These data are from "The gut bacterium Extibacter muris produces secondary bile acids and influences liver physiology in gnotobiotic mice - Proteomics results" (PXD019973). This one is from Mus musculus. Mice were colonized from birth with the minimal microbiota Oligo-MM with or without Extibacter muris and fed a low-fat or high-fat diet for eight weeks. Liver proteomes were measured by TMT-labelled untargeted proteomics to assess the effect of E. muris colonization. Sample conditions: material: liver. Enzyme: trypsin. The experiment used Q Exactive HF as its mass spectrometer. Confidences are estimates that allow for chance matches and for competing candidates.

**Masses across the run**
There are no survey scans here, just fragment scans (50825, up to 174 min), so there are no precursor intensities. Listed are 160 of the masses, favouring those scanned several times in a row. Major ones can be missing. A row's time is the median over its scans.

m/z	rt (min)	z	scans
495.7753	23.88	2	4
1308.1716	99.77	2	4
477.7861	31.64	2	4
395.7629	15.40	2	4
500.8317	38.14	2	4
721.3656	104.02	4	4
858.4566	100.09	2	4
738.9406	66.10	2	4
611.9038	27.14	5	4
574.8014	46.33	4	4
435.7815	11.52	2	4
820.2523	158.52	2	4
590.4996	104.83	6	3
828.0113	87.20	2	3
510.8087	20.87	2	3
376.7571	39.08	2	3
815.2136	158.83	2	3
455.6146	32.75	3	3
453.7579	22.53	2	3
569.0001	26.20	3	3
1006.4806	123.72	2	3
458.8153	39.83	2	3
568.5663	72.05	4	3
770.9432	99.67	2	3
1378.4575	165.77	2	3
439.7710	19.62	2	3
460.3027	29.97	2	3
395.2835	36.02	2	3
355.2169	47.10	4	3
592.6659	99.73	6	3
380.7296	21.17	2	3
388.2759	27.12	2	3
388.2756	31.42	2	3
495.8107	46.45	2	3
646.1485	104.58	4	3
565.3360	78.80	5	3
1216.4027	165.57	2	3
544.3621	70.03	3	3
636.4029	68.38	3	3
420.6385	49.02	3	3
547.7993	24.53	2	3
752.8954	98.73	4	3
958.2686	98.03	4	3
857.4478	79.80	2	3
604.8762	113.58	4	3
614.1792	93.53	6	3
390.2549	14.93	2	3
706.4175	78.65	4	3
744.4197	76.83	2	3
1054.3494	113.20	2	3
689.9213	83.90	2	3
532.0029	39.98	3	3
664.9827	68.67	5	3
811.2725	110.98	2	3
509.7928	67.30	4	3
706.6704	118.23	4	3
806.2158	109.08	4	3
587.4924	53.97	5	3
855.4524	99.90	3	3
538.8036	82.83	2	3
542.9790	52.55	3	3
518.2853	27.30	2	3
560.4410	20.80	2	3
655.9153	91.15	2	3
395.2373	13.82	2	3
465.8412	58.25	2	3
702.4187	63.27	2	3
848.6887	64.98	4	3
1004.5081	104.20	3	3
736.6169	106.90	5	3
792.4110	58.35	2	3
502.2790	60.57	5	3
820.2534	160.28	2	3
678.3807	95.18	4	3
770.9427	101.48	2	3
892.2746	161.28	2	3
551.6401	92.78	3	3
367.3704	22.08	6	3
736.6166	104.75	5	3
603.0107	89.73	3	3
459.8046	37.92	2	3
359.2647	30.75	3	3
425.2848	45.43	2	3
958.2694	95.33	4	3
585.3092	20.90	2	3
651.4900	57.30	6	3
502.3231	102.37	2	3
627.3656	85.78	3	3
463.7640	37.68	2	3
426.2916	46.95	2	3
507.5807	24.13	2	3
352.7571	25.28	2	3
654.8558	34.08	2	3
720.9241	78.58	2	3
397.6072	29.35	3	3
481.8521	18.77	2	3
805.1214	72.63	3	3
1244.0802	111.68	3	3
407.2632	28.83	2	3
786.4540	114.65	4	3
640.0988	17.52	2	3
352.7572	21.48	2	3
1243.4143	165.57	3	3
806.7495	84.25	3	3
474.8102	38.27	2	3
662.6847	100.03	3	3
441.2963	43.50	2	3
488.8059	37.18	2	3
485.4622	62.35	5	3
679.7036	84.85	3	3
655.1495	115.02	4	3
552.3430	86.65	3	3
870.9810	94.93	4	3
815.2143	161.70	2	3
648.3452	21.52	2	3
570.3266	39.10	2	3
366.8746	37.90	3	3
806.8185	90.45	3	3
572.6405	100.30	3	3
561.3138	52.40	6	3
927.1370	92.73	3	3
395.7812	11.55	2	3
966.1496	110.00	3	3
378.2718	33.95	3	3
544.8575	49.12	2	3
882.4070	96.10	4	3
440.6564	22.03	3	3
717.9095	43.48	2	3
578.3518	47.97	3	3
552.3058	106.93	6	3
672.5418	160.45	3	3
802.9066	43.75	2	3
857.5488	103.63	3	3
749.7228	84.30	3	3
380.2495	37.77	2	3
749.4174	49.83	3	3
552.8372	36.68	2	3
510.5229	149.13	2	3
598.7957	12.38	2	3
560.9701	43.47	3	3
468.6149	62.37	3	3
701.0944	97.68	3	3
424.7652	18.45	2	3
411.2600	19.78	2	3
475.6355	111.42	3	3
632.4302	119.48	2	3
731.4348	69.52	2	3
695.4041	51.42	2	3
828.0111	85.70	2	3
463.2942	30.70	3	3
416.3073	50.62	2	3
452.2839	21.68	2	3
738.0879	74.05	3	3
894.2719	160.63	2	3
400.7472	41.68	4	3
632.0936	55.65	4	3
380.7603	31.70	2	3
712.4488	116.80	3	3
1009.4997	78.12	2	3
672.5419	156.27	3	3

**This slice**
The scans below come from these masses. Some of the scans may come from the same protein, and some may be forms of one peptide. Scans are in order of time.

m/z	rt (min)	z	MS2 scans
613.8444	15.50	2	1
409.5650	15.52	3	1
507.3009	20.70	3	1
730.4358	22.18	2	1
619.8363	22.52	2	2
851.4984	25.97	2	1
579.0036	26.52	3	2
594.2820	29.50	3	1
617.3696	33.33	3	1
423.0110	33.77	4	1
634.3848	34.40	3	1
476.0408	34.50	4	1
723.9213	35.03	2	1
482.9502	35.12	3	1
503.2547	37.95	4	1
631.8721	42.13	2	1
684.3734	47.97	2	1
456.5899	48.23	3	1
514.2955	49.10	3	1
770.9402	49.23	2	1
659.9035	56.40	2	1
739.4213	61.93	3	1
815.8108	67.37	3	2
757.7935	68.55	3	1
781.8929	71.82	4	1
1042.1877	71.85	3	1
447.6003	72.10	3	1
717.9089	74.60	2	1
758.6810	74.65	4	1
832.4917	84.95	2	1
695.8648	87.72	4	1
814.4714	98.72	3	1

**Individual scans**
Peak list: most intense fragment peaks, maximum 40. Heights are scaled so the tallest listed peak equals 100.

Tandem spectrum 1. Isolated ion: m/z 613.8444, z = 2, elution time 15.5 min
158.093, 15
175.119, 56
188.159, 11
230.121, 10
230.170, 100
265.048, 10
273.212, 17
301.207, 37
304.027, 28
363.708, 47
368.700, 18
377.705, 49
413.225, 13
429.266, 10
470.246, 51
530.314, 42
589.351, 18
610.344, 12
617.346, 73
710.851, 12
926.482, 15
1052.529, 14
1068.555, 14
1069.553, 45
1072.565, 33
First choice: [+229.1629]-AQTSHANLR [99%]
Marked peaks: y1 at 175.119; y5 at 610.344; y8 at 926.482; b1 at 301.207; b2 at 429.266; b3 at 530.314; b4 at 617.346; b5(2+) at 377.705; b6(2+) at 413.225; b7(2+) at 470.246; y1-NH3 at 158.093; b5-H2O(2+) at 368.700; a1 at 273.212; a4 at 589.351; intact tag at 230.170

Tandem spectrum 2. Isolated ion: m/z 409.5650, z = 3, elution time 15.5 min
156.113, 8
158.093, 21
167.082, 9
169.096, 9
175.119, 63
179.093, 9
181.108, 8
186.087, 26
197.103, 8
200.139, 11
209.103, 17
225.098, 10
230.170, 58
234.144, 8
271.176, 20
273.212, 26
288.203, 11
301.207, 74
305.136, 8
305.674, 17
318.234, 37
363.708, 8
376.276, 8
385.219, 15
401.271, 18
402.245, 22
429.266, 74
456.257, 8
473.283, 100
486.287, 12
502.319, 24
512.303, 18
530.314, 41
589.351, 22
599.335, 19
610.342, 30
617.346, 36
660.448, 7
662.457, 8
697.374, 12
Same neutral mass as scan 1, in a different charge state and at about the same time. Recurring here: that scan's b1, b2, b3, b4, y1 and y5.
First choice: [+229.1629]-AQTSHANLR [99%]
Marked peaks: y1 at 175.119; y2 at 288.203; y3 at 402.245; y4 at 473.283; y5 at 610.342; y5(2+) at 305.674; y6 at 697.374; b1 at 301.207; b2 at 429.266; b3 at 530.314; b4 at 617.346; y1-NH3 at 158.093; y2-NH3 at 271.176; y3-NH3 at 385.219; y4-NH3 at 456.257; b3-H2O at 512.303; b4-H2O at 599.335; a1 at 273.212; a2 at 401.271; a3 at 502.319; a4 at 589.351; int. HA-CO at 181.108; int. AN at 186.087; int. SH-CO at 197.103; int. HA at 209.103; int. SH at 225.098; intact tag at 230.170

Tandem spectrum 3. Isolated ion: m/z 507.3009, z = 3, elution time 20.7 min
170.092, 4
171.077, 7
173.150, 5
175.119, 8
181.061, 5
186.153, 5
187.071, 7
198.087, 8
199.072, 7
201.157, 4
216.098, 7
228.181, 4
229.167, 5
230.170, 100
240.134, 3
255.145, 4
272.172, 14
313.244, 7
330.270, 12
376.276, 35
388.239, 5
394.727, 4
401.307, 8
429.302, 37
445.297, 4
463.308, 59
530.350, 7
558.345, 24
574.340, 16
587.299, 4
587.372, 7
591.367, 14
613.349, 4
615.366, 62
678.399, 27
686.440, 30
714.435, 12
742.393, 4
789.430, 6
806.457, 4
First choice: K[+229.1629]AEGVQSQSK[+229.1629] [98%]
Marked peaks: y1 at 376.276; y2 at 463.308; y3 at 591.367; y4 at 678.399; y5 at 806.457; b2 at 429.302; b3 at 558.345; b4 at 615.366; b5 at 714.435; y2-H2O at 445.297; y3-NH3 at 574.340; y5-NH3 at 789.430; y5-H2O(2+) at 394.727; a1 at 330.270; a2 at 401.307; a3 at 530.350; a4 at 587.372; a5 at 686.440; int. EG at 187.071; int. QS-H2O at 198.087; int. QS at 216.098; intact tag at 230.170

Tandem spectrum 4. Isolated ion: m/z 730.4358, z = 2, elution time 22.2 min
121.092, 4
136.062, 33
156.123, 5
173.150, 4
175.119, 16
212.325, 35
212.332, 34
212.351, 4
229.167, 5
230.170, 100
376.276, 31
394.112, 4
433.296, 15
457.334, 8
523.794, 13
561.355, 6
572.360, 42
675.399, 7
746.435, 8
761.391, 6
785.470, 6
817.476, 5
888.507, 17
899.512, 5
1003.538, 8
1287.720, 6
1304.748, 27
First choice: [+229.1629]-KVDAAANQGK[+229.1629] [50%]; or K[+229.1629]VDAAANQGK[+229.1629] [45%]
Marked peaks, taking the likeliest candidate: y1 at 376.276; y2 at 433.296; y3 at 561.355; y4 at 675.399; y5 at 746.435; y6 at 817.476; y7 at 888.507; y8 at 1003.538; b2 at 457.334; b3 at 572.360; b6 at 785.470; b7 at 899.512; intact tag at 230.170

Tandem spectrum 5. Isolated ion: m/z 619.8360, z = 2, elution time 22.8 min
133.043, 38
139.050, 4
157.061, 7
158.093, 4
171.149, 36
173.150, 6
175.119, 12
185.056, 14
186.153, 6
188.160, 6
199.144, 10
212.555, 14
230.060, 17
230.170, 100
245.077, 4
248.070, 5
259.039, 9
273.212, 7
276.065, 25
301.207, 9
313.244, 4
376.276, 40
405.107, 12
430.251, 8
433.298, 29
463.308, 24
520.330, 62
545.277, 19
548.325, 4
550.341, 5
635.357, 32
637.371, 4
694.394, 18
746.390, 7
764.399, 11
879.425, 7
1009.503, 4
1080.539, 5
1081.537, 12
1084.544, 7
First choice: [+229.1629]-AEDGSSSK[+229.1629] [99%]
Marked peaks: y1 at 376.276; y2 at 463.308; y3 at 550.341; y4 at 637.371; y5 at 694.394; b1 at 301.207; b2 at 430.251; b3 at 545.277; a1 at 273.212; intact tag at 230.170

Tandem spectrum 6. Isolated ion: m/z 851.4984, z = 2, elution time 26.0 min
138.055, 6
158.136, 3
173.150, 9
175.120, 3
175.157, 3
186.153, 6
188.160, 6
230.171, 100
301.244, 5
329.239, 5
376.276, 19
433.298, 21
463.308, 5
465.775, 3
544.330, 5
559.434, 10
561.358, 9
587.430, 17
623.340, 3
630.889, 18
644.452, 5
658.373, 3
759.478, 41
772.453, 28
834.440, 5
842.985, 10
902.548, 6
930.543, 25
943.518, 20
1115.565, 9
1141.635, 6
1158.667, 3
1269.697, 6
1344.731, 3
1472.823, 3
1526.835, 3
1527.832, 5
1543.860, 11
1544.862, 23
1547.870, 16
First choice: [+229.1629]-K[+229.1629]GDGNPNQGK[+229.1629] [99%]
Marked peaks: y1 at 376.276; y2 at 433.298; y3 at 561.358; y5 at 772.453; y7 at 943.518; y9 at 1115.565; b1 at 587.430; b2 at 644.452; b3 at 759.478; b5 at 930.543; b5(2+) at 465.775; b7 at 1141.635; b8 at 1269.697; y3-NH3 at 544.330; y4-NH3 at 658.373; a1 at 559.434; a5 at 902.548; precursor-NH3(2+) at 842.985; intact tag at 230.171

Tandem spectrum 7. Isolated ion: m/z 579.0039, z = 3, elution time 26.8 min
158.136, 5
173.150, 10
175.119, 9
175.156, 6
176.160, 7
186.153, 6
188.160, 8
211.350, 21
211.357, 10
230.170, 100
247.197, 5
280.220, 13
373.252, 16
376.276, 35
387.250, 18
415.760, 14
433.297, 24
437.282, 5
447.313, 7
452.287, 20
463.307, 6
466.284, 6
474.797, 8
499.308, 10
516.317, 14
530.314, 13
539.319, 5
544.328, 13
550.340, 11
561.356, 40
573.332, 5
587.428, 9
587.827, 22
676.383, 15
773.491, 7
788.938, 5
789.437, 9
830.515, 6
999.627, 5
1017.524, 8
First choice: [+229.1629]-K[+229.1629]GEGTQN[+0.9840]QGK[+229.1629] [99%]
Marked peaks: y1 at 376.276; y2 at 433.297; y3 at 561.356; y4 at 676.383; b1 at 587.428; b3 at 773.491; b3(2+) at 387.250; b4 at 830.515; b4(2+) at 415.760; b5(2+) at 466.284; b6(2+) at 530.314; b7(2+) at 587.827; y3-NH3 at 544.328; precursor-NH3(3+) at 573.332; intact tag at 230.170

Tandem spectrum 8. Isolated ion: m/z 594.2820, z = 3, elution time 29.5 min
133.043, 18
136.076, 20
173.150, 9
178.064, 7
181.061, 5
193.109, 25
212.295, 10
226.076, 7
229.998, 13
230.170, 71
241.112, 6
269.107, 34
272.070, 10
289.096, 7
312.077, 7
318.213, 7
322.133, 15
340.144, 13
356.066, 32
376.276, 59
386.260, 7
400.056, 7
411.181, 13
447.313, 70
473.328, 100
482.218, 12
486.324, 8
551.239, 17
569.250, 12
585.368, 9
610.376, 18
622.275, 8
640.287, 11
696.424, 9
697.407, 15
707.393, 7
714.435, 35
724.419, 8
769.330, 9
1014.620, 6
First choice: HMAAASAEC[+57.0215]QNYAK[+229.1629] [99%]
Marked peaks: y1 at 376.276; y2 at 447.313; y3 at 610.376; y4 at 724.419; b2 at 269.107; b3 at 340.144; b4 at 411.181; b5 at 482.218; b6 at 569.250; b7 at 640.287; b8 at 769.330; y4-NH3 at 707.393; b3-H2O at 322.133; b6-H2O at 551.239; b7-H2O at 622.275; a2 at 241.112; int. C[+57.0215]Q at 289.096; imm(C(cam)) at 133.043; imm(Y) at 136.076; intact tag at 230.170

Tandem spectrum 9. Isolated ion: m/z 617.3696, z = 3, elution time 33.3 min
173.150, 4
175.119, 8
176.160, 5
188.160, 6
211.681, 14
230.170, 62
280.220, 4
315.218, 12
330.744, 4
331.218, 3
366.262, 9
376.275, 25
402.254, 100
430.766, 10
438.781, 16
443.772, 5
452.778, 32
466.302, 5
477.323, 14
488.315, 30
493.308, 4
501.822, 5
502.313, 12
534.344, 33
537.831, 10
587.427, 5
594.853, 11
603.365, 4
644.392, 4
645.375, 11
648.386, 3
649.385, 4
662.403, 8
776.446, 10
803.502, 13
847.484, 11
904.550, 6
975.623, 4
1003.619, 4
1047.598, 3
First choice: [+229.1629]-K[+229.1629]TDTVANQGTK[+229.1629] [99%]
Marked peaks: y1 at 376.275; y2 at 477.323; y3 at 534.344; y4 at 662.403; y5 at 776.446; y6 at 847.484; y8 at 1047.598; b1 at 587.427; b3 at 803.502; b3(2+) at 402.254; b4 at 904.550; b4(2+) at 452.778; b5 at 1003.619; b5(2+) at 502.313; b6(2+) at 537.831; b7(2+) at 594.853; y4-H2O at 644.392; y4-NH3 at 645.375; b4-H2O(2+) at 443.772; b5-H2O(2+) at 493.308; a5 at 975.623; intact tag at 230.170

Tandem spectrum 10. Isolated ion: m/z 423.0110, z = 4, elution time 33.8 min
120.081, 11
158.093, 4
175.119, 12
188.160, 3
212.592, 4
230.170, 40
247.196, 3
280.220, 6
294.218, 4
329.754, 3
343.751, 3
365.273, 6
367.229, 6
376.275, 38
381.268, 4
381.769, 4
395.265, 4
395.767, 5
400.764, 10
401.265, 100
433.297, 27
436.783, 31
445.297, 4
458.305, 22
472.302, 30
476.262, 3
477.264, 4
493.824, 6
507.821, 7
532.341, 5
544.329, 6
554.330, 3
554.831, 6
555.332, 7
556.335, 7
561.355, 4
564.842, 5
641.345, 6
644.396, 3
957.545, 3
First choice: [+229.1629]-K[+229.1629]VDAAANQGK[+229.1629] [99%]
Marked peaks: y1 at 376.275; y2 at 433.297; y3 at 561.355; b1(2+) at 294.218; b2(2+) at 343.751; b3(2+) at 401.265; b4(2+) at 436.783; b5(2+) at 472.302; b6(2+) at 507.821; b7(2+) at 564.842; y3-NH3 at 544.329; intact tag at 230.170

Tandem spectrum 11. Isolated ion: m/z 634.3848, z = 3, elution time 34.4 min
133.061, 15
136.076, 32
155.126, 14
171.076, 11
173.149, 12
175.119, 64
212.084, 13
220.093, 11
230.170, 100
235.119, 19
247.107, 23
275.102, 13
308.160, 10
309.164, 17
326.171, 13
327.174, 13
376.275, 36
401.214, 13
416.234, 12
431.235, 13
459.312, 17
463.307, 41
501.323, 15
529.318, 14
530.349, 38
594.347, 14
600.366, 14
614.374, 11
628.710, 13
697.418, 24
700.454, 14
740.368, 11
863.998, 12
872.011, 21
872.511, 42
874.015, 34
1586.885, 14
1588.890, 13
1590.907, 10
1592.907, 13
First choice: [+229.1629]-GK[+229.1629]LEEQK[+229.1629]PER [60%]; or something else [40%]
Marked peaks: y1 at 175.119; y3 at 401.214; precursor-NH3(3+) at 628.710; intact tag at 230.170

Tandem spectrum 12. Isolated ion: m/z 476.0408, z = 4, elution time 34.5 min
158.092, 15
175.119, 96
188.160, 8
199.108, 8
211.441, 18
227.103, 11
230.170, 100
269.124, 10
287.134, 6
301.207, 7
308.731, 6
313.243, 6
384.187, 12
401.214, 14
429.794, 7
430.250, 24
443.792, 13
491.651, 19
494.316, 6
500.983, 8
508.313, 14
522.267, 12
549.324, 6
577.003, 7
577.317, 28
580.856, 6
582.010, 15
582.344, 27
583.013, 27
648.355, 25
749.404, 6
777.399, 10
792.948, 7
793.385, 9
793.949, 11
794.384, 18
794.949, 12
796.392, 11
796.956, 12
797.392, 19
First choice: [+229.1629]-GK[+229.1629]LEEQK[+229.1629]PER [90%]
Marked peaks: y1 at 175.119; y3 at 401.214; b4(2+) at 443.792; b5(2+) at 508.313; b7(3+) at 500.983; y1-NH3 at 158.092; y2-NH3 at 287.134; y3-NH3 at 384.187; intact tag at 230.170

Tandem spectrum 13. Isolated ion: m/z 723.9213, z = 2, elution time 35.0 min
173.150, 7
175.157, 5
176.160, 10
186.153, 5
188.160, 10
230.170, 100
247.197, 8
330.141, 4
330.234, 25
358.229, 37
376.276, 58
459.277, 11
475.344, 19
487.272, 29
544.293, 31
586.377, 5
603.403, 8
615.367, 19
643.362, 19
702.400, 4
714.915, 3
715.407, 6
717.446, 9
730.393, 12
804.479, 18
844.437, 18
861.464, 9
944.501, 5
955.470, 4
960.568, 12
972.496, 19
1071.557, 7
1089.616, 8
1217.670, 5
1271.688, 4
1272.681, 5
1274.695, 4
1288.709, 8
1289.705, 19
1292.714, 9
First choice: [+229.1629]-QEGVSNQVK[+229.1629] [99%]
Marked peaks: y1 at 376.276; y2 at 475.344; y3 at 603.403; y4 at 717.446; y5 at 804.479; y7 at 960.568; y8 at 1089.616; b1 at 358.229; b2 at 487.272; b3 at 544.293; b4 at 643.362; b5 at 730.393; b6 at 844.437; b7 at 972.496; b8 at 1071.557; y3-NH3 at 586.377; b7-NH3 at 955.470; a1 at 330.234; a2 at 459.277; a4 at 615.367; a5 at 702.400; a7 at 944.501; precursor-H2O(2+) at 714.915; precursor-NH3(2+) at 715.407; int. SNQ at 330.141; intact tag at 230.170

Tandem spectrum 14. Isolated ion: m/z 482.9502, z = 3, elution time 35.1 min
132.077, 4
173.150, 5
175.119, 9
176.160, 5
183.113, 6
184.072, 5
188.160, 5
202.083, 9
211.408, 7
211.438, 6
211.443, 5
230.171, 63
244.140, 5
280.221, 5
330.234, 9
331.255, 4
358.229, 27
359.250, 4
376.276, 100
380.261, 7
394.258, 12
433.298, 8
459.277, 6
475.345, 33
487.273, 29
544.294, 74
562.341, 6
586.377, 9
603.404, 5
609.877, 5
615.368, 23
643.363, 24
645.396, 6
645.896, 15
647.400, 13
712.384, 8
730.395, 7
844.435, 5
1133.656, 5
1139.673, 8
The same neutral mass as scan 13, at another charge and at about the same time. Shared peaks include that scan's b2, b3, b4, b5, b6, y1, y2 and y3.
First choice: [+229.1629]-QEGVSNQVK[+229.1629] [99%]
Marked peaks: y1 at 376.276; y2 at 475.345; y3 at 603.404; b1 at 358.229; b2 at 487.273; b3 at 544.294; b4 at 643.363; b5 at 730.395; b6 at 844.435; y1-NH3 at 359.250; y3-NH3 at 586.377; b5-H2O at 712.384; a1 at 330.234; a2 at 459.277; a4 at 615.368; int. SN-H2O at 184.072; int. SN at 202.083; intact tag at 230.171

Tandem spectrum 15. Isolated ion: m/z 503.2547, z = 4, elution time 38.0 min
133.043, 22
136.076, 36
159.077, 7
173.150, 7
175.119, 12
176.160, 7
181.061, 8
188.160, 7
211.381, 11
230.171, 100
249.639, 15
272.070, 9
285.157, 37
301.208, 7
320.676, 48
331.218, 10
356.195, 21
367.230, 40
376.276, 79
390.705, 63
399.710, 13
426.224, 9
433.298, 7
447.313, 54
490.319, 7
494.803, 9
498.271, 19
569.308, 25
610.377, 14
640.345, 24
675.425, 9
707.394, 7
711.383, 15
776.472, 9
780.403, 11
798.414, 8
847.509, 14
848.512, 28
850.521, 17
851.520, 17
Relative to scan 8, this peptide measures about 229.17 Da heavier. The peaks in common include scan 8's y1, y2 and y3. Shifted by that mass: that scan's b2 to 498.271, b3 to 569.308, b4 to 640.345, b5 to 711.383, b6 to 798.414.
First choice: [+229.1629]-HMAAASAEC[+57.0215]QNYAK[+229.1629] [99%]
Marked peaks: y1 at 376.276; y2 at 447.313; y3 at 610.377; b1 at 367.230; b2 at 498.271; b2(2+) at 249.639; b3 at 569.308; b3(2+) at 285.157; b4 at 640.345; b4(2+) at 320.676; b5 at 711.383; b5(2+) at 356.195; b6 at 798.414; b6(2+) at 399.710; y4-NH3 at 707.394; b6-H2O at 780.403; b6-H2O(2+) at 390.705; b7-H2O(2+) at 426.224; int. AS at 159.077; imm(C(cam)) at 133.043; imm(Y) at 136.076; intact tag at 230.171

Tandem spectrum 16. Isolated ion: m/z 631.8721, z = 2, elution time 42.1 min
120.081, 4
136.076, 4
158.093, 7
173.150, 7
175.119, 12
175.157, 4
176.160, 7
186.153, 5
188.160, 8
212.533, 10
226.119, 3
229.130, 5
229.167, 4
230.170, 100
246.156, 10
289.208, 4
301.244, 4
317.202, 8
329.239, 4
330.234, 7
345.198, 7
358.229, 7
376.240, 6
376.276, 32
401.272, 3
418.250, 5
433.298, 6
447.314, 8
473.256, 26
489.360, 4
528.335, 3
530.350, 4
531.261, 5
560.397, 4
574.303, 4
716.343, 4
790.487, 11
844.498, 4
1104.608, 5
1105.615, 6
First choice: [+229.1629]-QN[+0.9840]TELAK[+229.1629] [99%]
Marked peaks: y1 at 376.276; y2 at 447.314; y3 at 560.397; y5 at 790.487; b1 at 358.229; b2 at 473.256; b3 at 574.303; a1 at 330.234; intact tag at 230.170

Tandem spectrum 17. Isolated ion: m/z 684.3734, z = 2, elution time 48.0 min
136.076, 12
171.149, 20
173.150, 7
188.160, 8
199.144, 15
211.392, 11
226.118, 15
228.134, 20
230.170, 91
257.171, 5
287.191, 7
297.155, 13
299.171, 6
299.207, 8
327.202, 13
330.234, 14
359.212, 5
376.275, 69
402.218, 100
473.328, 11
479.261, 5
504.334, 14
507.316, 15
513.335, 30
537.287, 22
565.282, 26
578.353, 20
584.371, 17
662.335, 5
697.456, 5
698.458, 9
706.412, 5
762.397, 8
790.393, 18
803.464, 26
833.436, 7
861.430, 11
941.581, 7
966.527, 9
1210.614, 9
First choice: [+229.1629]-GDYPQAMK[+229.1629] [99%]
Marked peaks: y1 at 376.275; y2 at 507.316; y3 at 578.353; y4 at 706.412; y5 at 803.464; y6 at 966.527; b1 at 287.191; b2 at 402.218; b3 at 565.282; b4 at 662.335; b5 at 790.393; b6 at 861.430; a3 at 537.287; a5 at 762.397; a6 at 833.436; int. PQ at 226.118; int. PQA at 297.155; imm(Y) at 136.076; intact tag at 230.170

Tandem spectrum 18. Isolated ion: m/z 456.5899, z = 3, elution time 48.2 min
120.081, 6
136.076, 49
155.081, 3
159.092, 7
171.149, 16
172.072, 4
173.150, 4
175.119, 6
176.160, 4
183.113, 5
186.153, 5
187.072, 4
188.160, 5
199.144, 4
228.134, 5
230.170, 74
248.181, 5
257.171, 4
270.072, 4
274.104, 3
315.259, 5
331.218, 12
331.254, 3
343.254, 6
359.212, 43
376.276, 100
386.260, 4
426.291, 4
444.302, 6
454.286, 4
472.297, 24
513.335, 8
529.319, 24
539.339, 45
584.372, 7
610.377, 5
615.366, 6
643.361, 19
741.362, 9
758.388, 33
First choice: [+229.1629]-ELGNDAYK[+229.1629] [99%]
Marked peaks: y1 at 376.276; y2 at 539.339; y3 at 610.377; b1 at 359.212; b2 at 472.297; b3 at 529.319; b4 at 643.361; b5 at 758.388; b2-H2O at 454.286; b5-NH3 at 741.362; a1 at 331.218; a2 at 444.302; a4 at 615.366; int. GN at 172.072; int. DA at 187.072; imm(Y) at 136.076; intact tag at 230.170

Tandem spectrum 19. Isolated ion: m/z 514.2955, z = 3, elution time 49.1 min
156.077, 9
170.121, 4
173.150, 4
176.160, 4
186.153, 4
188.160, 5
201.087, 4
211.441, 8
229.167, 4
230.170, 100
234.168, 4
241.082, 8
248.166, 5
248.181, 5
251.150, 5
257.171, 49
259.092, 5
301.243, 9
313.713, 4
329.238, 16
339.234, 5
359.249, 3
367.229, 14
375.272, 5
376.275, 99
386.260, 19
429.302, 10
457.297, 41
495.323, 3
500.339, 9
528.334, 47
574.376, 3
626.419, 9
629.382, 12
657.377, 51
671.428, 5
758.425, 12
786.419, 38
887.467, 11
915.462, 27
First choice: [+229.1629]-VGAAEEELHK[+229.1629] [99%]
Marked peaks: y1 at 376.275; y2(2+) at 257.171; y3 at 626.419; y3(2+) at 313.713; b1 at 329.238; b2 at 386.260; b3 at 457.297; b4 at 528.334; b5 at 657.377; b6 at 786.419; b7 at 915.462; y1-NH3 at 359.249; y2-H2O at 495.323; a1 at 301.243; a3 at 429.302; a4 at 500.339; a5 at 629.382; a6 at 758.425; a7 at 887.467; int. AE at 201.087; int. EE-H2O at 241.082; int. LH at 251.150; int. EE at 259.092; intact tag at 230.170

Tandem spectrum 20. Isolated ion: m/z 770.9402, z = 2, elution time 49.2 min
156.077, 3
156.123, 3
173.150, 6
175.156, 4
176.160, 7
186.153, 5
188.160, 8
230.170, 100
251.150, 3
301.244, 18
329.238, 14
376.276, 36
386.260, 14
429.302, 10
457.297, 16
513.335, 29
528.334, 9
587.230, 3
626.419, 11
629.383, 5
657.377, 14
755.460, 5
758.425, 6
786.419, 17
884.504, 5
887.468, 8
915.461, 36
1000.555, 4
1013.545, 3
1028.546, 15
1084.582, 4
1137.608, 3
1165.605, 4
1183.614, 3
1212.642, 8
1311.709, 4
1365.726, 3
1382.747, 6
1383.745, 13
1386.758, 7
The same neutral mass as scan 19, in a different charge state and at about the same time. Shared peaks include scan 19's b2, b3, b4, b5, b6, b7, y1 and y3.
First choice: [+229.1629]-VGAAEEELHK[+229.1629] [99%]
Marked peaks: y1 at 376.276; y2 at 513.335; y3 at 626.419; y4 at 755.460; y5 at 884.504; y6 at 1013.545; y7 at 1084.582; y9 at 1212.642; b1 at 329.238; b2 at 386.260; b3 at 457.297; b4 at 528.334; b5 at 657.377; b6 at 786.419; b7 at 915.461; b8 at 1028.546; b9 at 1165.605; y8-H2O at 1137.608; a1 at 301.244; a3 at 429.302; a5 at 629.383; a6 at 758.425; a7 at 887.468; a8 at 1000.555; int. LH at 251.150; intact tag at 230.170

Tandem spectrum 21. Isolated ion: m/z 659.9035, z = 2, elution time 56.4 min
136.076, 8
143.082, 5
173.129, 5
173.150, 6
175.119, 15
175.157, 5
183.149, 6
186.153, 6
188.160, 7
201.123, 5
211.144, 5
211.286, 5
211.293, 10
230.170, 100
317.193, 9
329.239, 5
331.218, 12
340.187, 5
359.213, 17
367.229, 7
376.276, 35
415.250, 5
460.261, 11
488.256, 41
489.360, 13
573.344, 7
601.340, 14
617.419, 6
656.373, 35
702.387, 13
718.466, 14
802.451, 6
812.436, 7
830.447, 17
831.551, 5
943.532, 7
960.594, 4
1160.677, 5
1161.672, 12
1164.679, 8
First choice: [+229.1629]-EEITQLK[+229.1629] [99%]
Marked peaks: y1 at 376.276; y2 at 489.360; y3 at 617.419; y4 at 718.466; y5 at 831.551; y6 at 960.594; b1 at 359.213; b2 at 488.256; b3 at 601.340; b4 at 702.387; b5 at 830.447; b6 at 943.532; b5-H2O at 812.436; a1 at 331.218; a2 at 460.261; a3 at 573.344; a5 at 802.451; intact tag at 230.170

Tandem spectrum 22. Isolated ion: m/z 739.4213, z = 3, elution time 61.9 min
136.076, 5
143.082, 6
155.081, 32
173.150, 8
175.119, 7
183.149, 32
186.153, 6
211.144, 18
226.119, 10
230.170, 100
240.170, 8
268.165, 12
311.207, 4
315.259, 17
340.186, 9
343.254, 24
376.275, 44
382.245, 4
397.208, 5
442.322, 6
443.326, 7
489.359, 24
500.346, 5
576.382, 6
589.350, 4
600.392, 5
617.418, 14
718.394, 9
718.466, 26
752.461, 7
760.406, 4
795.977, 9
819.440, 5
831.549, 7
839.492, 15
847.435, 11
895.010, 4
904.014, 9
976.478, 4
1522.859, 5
Against scan 21, the neutral mass is about 897.45 Da heavier. The peaks in common include that scan's y1, y2, y3, y4 and y5.
First choice: AAGPLESSGK[+229.1629]EEITQLK[+229.1629] [99%]
Marked peaks: y1 at 376.275; y2 at 489.359; y3 at 617.418; y4 at 718.466; y5 at 831.549; y9(2+) at 752.461; y10(2+) at 795.977; y11(2+) at 839.492; y12(2+) at 904.014; b2 at 143.082; y3-NH3 at 600.392; y12-H2O(2+) at 895.010; int. AGP at 226.119; int. GPL at 268.165; int. PLE at 340.186; int. GPLE at 397.208; int. SSGK[+229.1629] at 589.350; intact tag at 230.170

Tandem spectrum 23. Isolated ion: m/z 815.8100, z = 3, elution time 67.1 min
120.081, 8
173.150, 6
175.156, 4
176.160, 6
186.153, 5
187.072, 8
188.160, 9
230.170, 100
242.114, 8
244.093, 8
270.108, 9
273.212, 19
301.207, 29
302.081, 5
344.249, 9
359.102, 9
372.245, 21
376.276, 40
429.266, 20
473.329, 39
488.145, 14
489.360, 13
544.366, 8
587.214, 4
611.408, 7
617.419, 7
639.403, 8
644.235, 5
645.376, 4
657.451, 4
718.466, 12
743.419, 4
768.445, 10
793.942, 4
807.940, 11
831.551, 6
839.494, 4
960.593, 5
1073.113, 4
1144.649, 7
Compared with scan 22, this peptide measures about 229.17 Da heavier. Recurring here: that scan's y1, y2, y3, y4, y5 and y11(2+). Shifted by that mass: that scan's b2 to 372.245.
First choice: [+229.1629]-AAGPLESSGK[+229.1629]EEITQLK[+229.1629] [99%]
Marked peaks: y1 at 376.276; y2 at 489.360; y3 at 617.419; y4 at 718.466; y5 at 831.551; y6 at 960.593; y11(2+) at 839.494; y16(2+) at 1073.113; b1 at 301.207; b2 at 372.245; b3 at 429.266; b5 at 639.403; b6 at 768.445; b11(2+) at 743.419; b12(2+) at 807.940; a1 at 273.212; a2 at 344.249; a5 at 611.408; intact tag at 230.170

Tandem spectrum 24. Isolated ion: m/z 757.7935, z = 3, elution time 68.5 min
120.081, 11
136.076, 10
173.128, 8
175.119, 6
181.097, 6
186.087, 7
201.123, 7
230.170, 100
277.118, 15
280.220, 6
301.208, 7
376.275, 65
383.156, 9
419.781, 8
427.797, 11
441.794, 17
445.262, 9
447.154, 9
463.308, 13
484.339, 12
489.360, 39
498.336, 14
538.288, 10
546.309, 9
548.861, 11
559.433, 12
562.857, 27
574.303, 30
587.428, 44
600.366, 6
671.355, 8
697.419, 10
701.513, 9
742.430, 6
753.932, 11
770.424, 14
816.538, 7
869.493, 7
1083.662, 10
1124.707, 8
First choice: [+229.1629]-K[+229.1629]PPTLEPSM[+15.9949]DIVLK[+229.1629] [99%]
Marked peaks: y1 at 376.275; y2 at 489.360; y4 at 701.513; y5 at 816.538; b1 at 587.428; b4(2+) at 441.794; b5(2+) at 498.336; b6 at 1124.707; b6(2+) at 562.857; y8-CH4SO at 1083.662; a1 at 559.433; int. PSM[+15.9949]D at 447.154; int. PPTLE at 538.288; intact tag at 230.170

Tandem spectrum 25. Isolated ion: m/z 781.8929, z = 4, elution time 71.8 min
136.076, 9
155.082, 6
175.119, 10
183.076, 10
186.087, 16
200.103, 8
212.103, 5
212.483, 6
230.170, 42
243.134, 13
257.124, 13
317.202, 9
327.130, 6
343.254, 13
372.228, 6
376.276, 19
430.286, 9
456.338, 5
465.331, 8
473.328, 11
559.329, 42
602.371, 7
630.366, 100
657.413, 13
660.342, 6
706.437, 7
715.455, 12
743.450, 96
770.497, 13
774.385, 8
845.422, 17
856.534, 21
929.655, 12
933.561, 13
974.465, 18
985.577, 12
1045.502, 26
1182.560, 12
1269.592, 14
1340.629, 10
First choice: [+229.1629]-SIEALLEAGQAQDTQASHAEANQQQTR [99%]
Marked peaks: y1 at 175.119; y5 at 660.342; y6 at 774.385; y7 at 845.422; y8 at 974.465; y9 at 1045.502; y10 at 1182.560; y11 at 1269.592; y12 at 1340.629; b1 at 317.202; b2 at 430.286; b3 at 559.329; b4 at 630.366; b5 at 743.450; b6 at 856.534; b7 at 985.577; a4 at 602.371; a5 at 715.455; int. GQ at 186.087; int. QA at 200.103; int. IE at 243.134; int. QQ at 257.124; intact tag at 230.170

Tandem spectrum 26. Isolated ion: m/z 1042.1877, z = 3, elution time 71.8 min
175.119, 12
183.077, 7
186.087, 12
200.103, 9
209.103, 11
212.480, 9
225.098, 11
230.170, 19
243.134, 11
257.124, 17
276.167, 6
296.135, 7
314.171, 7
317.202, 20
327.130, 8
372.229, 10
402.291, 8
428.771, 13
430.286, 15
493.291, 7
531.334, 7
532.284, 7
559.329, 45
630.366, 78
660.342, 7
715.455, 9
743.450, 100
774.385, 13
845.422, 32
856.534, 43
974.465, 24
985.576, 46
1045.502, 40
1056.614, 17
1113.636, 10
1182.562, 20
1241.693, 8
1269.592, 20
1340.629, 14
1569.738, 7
The same neutral mass as scan 25, in a different charge state and at about the same time. Shared peaks include scan 25's y5, y6, y7, y8, y9, y10, y11 and y12.
First choice: [+229.1629]-SIEALLEAGQAQDTQASHAEANQQQTR [99%]
Marked peaks: y1 at 175.119; y2 at 276.167; y4 at 532.284; y5 at 660.342; y6 at 774.385; y7 at 845.422; y8 at 974.465; y9 at 1045.502; y10 at 1182.562; y11 at 1269.592; y12 at 1340.629; y14 at 1569.738; b1 at 317.202; b2 at 430.286; b3 at 559.329; b4 at 630.366; b5 at 743.450; b6 at 856.534; b7 at 985.576; b8 at 1056.614; b9 at 1113.636; b10 at 1241.693; a2 at 402.291; a3 at 531.334; a5 at 715.455; int. GQ at 186.087; int. QA at 200.103; int. HA at 209.103; int. SH at 225.098; int. IE at 243.134; int. QQ at 257.124; int. ASH at 296.135; int. IEA at 314.171; intact tag at 230.170

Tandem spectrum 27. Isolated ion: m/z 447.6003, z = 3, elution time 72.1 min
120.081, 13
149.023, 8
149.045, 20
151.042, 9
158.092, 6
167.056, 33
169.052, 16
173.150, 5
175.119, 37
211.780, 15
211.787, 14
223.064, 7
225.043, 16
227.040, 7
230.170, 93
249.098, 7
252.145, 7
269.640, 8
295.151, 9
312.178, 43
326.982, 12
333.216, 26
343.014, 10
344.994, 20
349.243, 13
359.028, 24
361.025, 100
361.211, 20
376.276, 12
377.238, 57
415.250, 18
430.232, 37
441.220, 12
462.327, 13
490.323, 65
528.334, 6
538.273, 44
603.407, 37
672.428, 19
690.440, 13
First choice: [+229.1629]-FLLSLPEHR [99%]
Marked peaks: y1 at 175.119; y2 at 312.178; y3 at 441.220; y4 at 538.273; y4(2+) at 269.640; b1 at 377.238; b2 at 490.323; b3 at 603.407; b4 at 690.440; y1-NH3 at 158.092; y2-NH3 at 295.151; b4-H2O at 672.428; a1 at 349.243; a2 at 462.327; imm(F) at 120.081; intact tag at 230.170

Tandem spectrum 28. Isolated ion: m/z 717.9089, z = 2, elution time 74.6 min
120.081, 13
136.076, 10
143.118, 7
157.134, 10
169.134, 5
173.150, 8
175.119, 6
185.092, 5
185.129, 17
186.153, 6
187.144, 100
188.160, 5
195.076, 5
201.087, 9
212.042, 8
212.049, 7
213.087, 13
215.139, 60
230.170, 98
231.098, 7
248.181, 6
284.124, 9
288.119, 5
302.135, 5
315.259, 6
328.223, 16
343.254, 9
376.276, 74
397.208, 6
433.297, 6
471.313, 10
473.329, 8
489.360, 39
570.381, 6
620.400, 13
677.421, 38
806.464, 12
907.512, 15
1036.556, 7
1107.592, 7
First choice: TILAETEGMLK[+229.1629] [99%]
Marked peaks: y1 at 376.276; y2 at 489.360; y3 at 620.400; y4 at 677.421; y5 at 806.464; y6 at 907.512; y7 at 1036.556; y8 at 1107.592; b2 at 215.139; b3 at 328.223; a2 at 187.144; int. LA-CO at 157.134; int. LA at 185.129; int. AE at 201.087; int. ET-H2O at 213.087; int. ET at 231.098; int. AET-H2O at 284.124; int. TEG at 288.119; int. AET at 302.135; intact tag at 230.170

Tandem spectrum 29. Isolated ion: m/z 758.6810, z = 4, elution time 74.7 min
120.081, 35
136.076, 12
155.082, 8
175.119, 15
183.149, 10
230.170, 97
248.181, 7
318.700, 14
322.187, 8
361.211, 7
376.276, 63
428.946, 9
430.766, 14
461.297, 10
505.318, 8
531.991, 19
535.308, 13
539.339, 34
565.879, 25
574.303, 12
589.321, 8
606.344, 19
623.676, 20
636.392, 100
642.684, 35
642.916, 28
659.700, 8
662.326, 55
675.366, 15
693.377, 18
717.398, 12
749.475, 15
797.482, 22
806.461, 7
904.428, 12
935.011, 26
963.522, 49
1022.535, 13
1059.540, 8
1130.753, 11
First choice: [+229.1629]-K[+229.1629]K[+229.1629]GEPGPPDC[+57.0215]DGPLFLPYK[+229.1629] [99%]
Marked peaks: y1 at 376.276; y2 at 539.339; y3 at 636.392; y3(2+) at 318.700; y4 at 749.475; y6(2+) at 505.318; b4 at 1130.753; b4(2+) at 565.879; b6(2+) at 642.916; b6(3+) at 428.946; b7(3+) at 461.297; b9(2+) at 797.482; b9(3+) at 531.991; b11(2+) at 935.011; b11(3+) at 623.676; b12(2+) at 963.522; b12(3+) at 642.684; int. PG at 155.082; imm(F) at 120.081; imm(Y) at 136.076; intact tag at 230.170

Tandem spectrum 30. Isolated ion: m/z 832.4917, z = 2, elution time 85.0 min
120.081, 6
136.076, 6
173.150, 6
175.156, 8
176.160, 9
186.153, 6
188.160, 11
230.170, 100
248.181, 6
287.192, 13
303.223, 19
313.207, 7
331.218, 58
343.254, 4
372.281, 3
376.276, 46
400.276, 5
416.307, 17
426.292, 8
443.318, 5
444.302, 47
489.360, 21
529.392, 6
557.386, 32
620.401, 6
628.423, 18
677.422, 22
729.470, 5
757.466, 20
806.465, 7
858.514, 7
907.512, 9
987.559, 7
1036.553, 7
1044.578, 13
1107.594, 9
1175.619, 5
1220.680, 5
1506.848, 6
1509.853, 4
Compared with scan 28, this peptide measures about 229.17 Da heavier. Shared peaks include that scan's y1, y2, y3, y4, y5, y6, y7 and y8. Moved by the same mass: scan 28's b2 to 444.302, b3 to 557.386.
First choice: [+229.1629]-TILAETEGMLK[+229.1629] [99%]
Marked peaks: y1 at 376.276; y2 at 489.360; y3 at 620.401; y4 at 677.422; y5 at 806.465; y6 at 907.512; y7 at 1036.553; y8 at 1107.594; y9 at 1220.680; b1 at 331.218; b2 at 444.302; b3 at 557.386; b4 at 628.423; b5 at 757.466; b6 at 858.514; b7 at 987.559; b8 at 1044.578; b9 at 1175.619; b2-H2O at 426.292; a1 at 303.223; a2 at 416.307; a3 at 529.392; a5 at 729.470; intact tag at 230.170

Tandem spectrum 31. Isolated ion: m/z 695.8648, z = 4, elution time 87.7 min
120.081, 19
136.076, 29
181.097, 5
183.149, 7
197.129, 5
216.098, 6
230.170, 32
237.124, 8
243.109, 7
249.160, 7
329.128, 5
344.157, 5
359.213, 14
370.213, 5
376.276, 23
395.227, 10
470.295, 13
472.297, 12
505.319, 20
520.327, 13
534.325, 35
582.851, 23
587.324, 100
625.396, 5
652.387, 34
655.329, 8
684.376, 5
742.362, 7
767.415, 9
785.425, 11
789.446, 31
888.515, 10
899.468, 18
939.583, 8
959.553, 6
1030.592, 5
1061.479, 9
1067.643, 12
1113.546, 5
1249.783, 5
First choice: [+229.1629]-ELDPTNMTYITNQAAVHFEK[+229.1629] [99%]
Marked peaks: y1 at 376.276; y2 at 505.319; y3 at 652.387; y4 at 789.446; y4(2+) at 395.227; y5 at 888.515; y6 at 959.553; y7 at 1030.592; b1 at 359.213; b2 at 472.297; b3 at 587.324; b4 at 684.376; b5 at 785.425; b6 at 899.468; b5-H2O at 767.415; b8-H2O at 1113.546; int. TN at 216.098; int. NQ at 243.109; int. TNQ at 344.157; imm(F) at 120.081; imm(Y) at 136.076; intact tag at 230.170

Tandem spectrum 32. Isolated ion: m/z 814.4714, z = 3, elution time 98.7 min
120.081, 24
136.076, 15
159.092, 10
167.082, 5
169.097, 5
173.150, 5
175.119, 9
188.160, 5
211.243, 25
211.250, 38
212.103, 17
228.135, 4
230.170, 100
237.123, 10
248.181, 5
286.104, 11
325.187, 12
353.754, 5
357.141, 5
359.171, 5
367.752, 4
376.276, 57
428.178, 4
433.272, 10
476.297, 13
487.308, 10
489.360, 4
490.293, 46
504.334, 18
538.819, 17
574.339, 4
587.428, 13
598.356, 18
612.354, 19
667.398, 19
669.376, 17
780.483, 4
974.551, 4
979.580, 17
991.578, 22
First choice: [+229.1629]-K[+229.1629]FMNPFNLPNLYQK[+229.1629] [99%]
Marked peaks: y1 at 376.276; y2 at 504.334; y3 at 667.398; y4 at 780.483; y6 at 991.578; b1 at 587.428; b2(2+) at 367.752; b3(2+) at 433.272; b4 at 979.580; b4(2+) at 490.293; b5(2+) at 538.819; b6(2+) at 612.354; b7(2+) at 669.376; y2-NH3 at 487.308; y6-NH3 at 974.551; int. NP at 212.103; int. NL at 228.135; int. NLP at 325.187; int. NPF at 359.171; imm(F) at 120.081; imm(Y) at 136.076; intact tag at 230.170

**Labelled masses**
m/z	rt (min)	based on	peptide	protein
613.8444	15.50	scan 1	[+229.1629]-AQTSHANLR	Rrbp1
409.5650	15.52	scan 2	[+229.1629]-AQTSHANLR	Rrbp1
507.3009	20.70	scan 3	K[+229.1629]AEGVQSQSK[+229.1629]	Rrbp1
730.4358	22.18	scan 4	[+229.1629]-KVDAAANQGK[+229.1629] (site uncertain)	Rrbp1
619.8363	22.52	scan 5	[+229.1629]-AEDGSSSK[+229.1629]	Rrbp1
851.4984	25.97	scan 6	[+229.1629]-K[+229.1629]GDGNPNQGK[+229.1629]	Rrbp1
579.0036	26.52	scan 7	[+229.1629]-K[+229.1629]GEGTQN[+0.9840]QGK[+229.1629]	Rrbp1
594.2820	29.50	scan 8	HMAAASAEC[+57.0215]QNYAK[+229.1629]	Rrbp1
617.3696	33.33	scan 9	[+229.1629]-K[+229.1629]TDTVANQGTK[+229.1629]	Rrbp1
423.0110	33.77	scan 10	[+229.1629]-K[+229.1629]VDAAANQGK[+229.1629]	Rrbp1
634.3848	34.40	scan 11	[+229.1629]-GK[+229.1629]LEEQK[+229.1629]PER (uncertain)	Tpt1, if the peptide is right
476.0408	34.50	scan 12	[+229.1629]-GK[+229.1629]LEEQK[+229.1629]PER	Tpt1
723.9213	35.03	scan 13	[+229.1629]-QEGVSNQVK[+229.1629]	Rrbp1
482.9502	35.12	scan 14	[+229.1629]-QEGVSNQVK[+229.1629]	Rrbp1
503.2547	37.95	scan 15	[+229.1629]-HMAAASAEC[+57.0215]QNYAK[+229.1629]	Rrbp1
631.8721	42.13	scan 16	[+229.1629]-QN[+0.9840]TELAK[+229.1629]	Rrbp1
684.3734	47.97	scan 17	[+229.1629]-GDYPQAMK[+229.1629]	Stip1
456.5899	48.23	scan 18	[+229.1629]-ELGNDAYK[+229.1629]	Stip1
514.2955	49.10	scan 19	[+229.1629]-VGAAEEELHK[+229.1629]	Rrbp1
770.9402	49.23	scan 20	[+229.1629]-VGAAEEELHK[+229.1629]	Rrbp1
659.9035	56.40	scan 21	[+229.1629]-EEITQLK[+229.1629]	Rrbp1
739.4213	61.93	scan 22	AAGPLESSGK[+229.1629]EEITQLK[+229.1629]	Rrbp1
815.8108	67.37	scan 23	[+229.1629]-AAGPLESSGK[+229.1629]EEITQLK[+229.1629]	Rrbp1
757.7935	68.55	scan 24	[+229.1629]-K[+229.1629]PPTLEPSM[+15.9949]DIVLK[+229.1629]	Rrbp1
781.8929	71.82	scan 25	[+229.1629]-SIEALLEAGQAQDTQASHAEANQQQTR	Rrbp1
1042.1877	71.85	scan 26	[+229.1629]-SIEALLEAGQAQDTQASHAEANQQQTR	Rrbp1
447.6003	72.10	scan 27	[+229.1629]-FLLSLPEHR	Psmd6
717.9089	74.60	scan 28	TILAETEGMLK[+229.1629]	Rrbp1
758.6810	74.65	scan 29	[+229.1629]-K[+229.1629]K[+229.1629]GEPGPPDC[+57.0215]DGPLFLPYK[+229.1629]	Rrbp1
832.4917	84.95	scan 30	[+229.1629]-TILAETEGMLK[+229.1629]	Rrbp1
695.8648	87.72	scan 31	[+229.1629]-ELDPTNMTYITNQAAVHFEK[+229.1629]	Stip1
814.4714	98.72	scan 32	[+229.1629]-K[+229.1629]FMNPFNLPNLYQK[+229.1629]	Stip1

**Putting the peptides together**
- Scans 1, 2, 3, 4, 5, 6, 7, 8, 9, 10, 13, 14, 15, 16, 19, 20, 21, 22, 23, 24, 25, 26, 28, 29 and 30: 17 peptides of Ribosome-binding protein 1 (Rrbp1, Q99PL5). These scans cover residues 702-731, 742-761, 792-801, 836-854, 1023-1029, 1097-1105, 1162-1188, 1299-1312, 1332-1342, 1359-1368, 1407-1420, 1529-1545 and 1593-1600 of its 1605 residues.
- Scans 17, 18, 31 and 32: 4 peptides of Stress-induced-phosphoprotein 1 (Stip1, Q60864). These scans cover residues 123-136, 230-237, 253-272 and 374-381 of its 543 residues.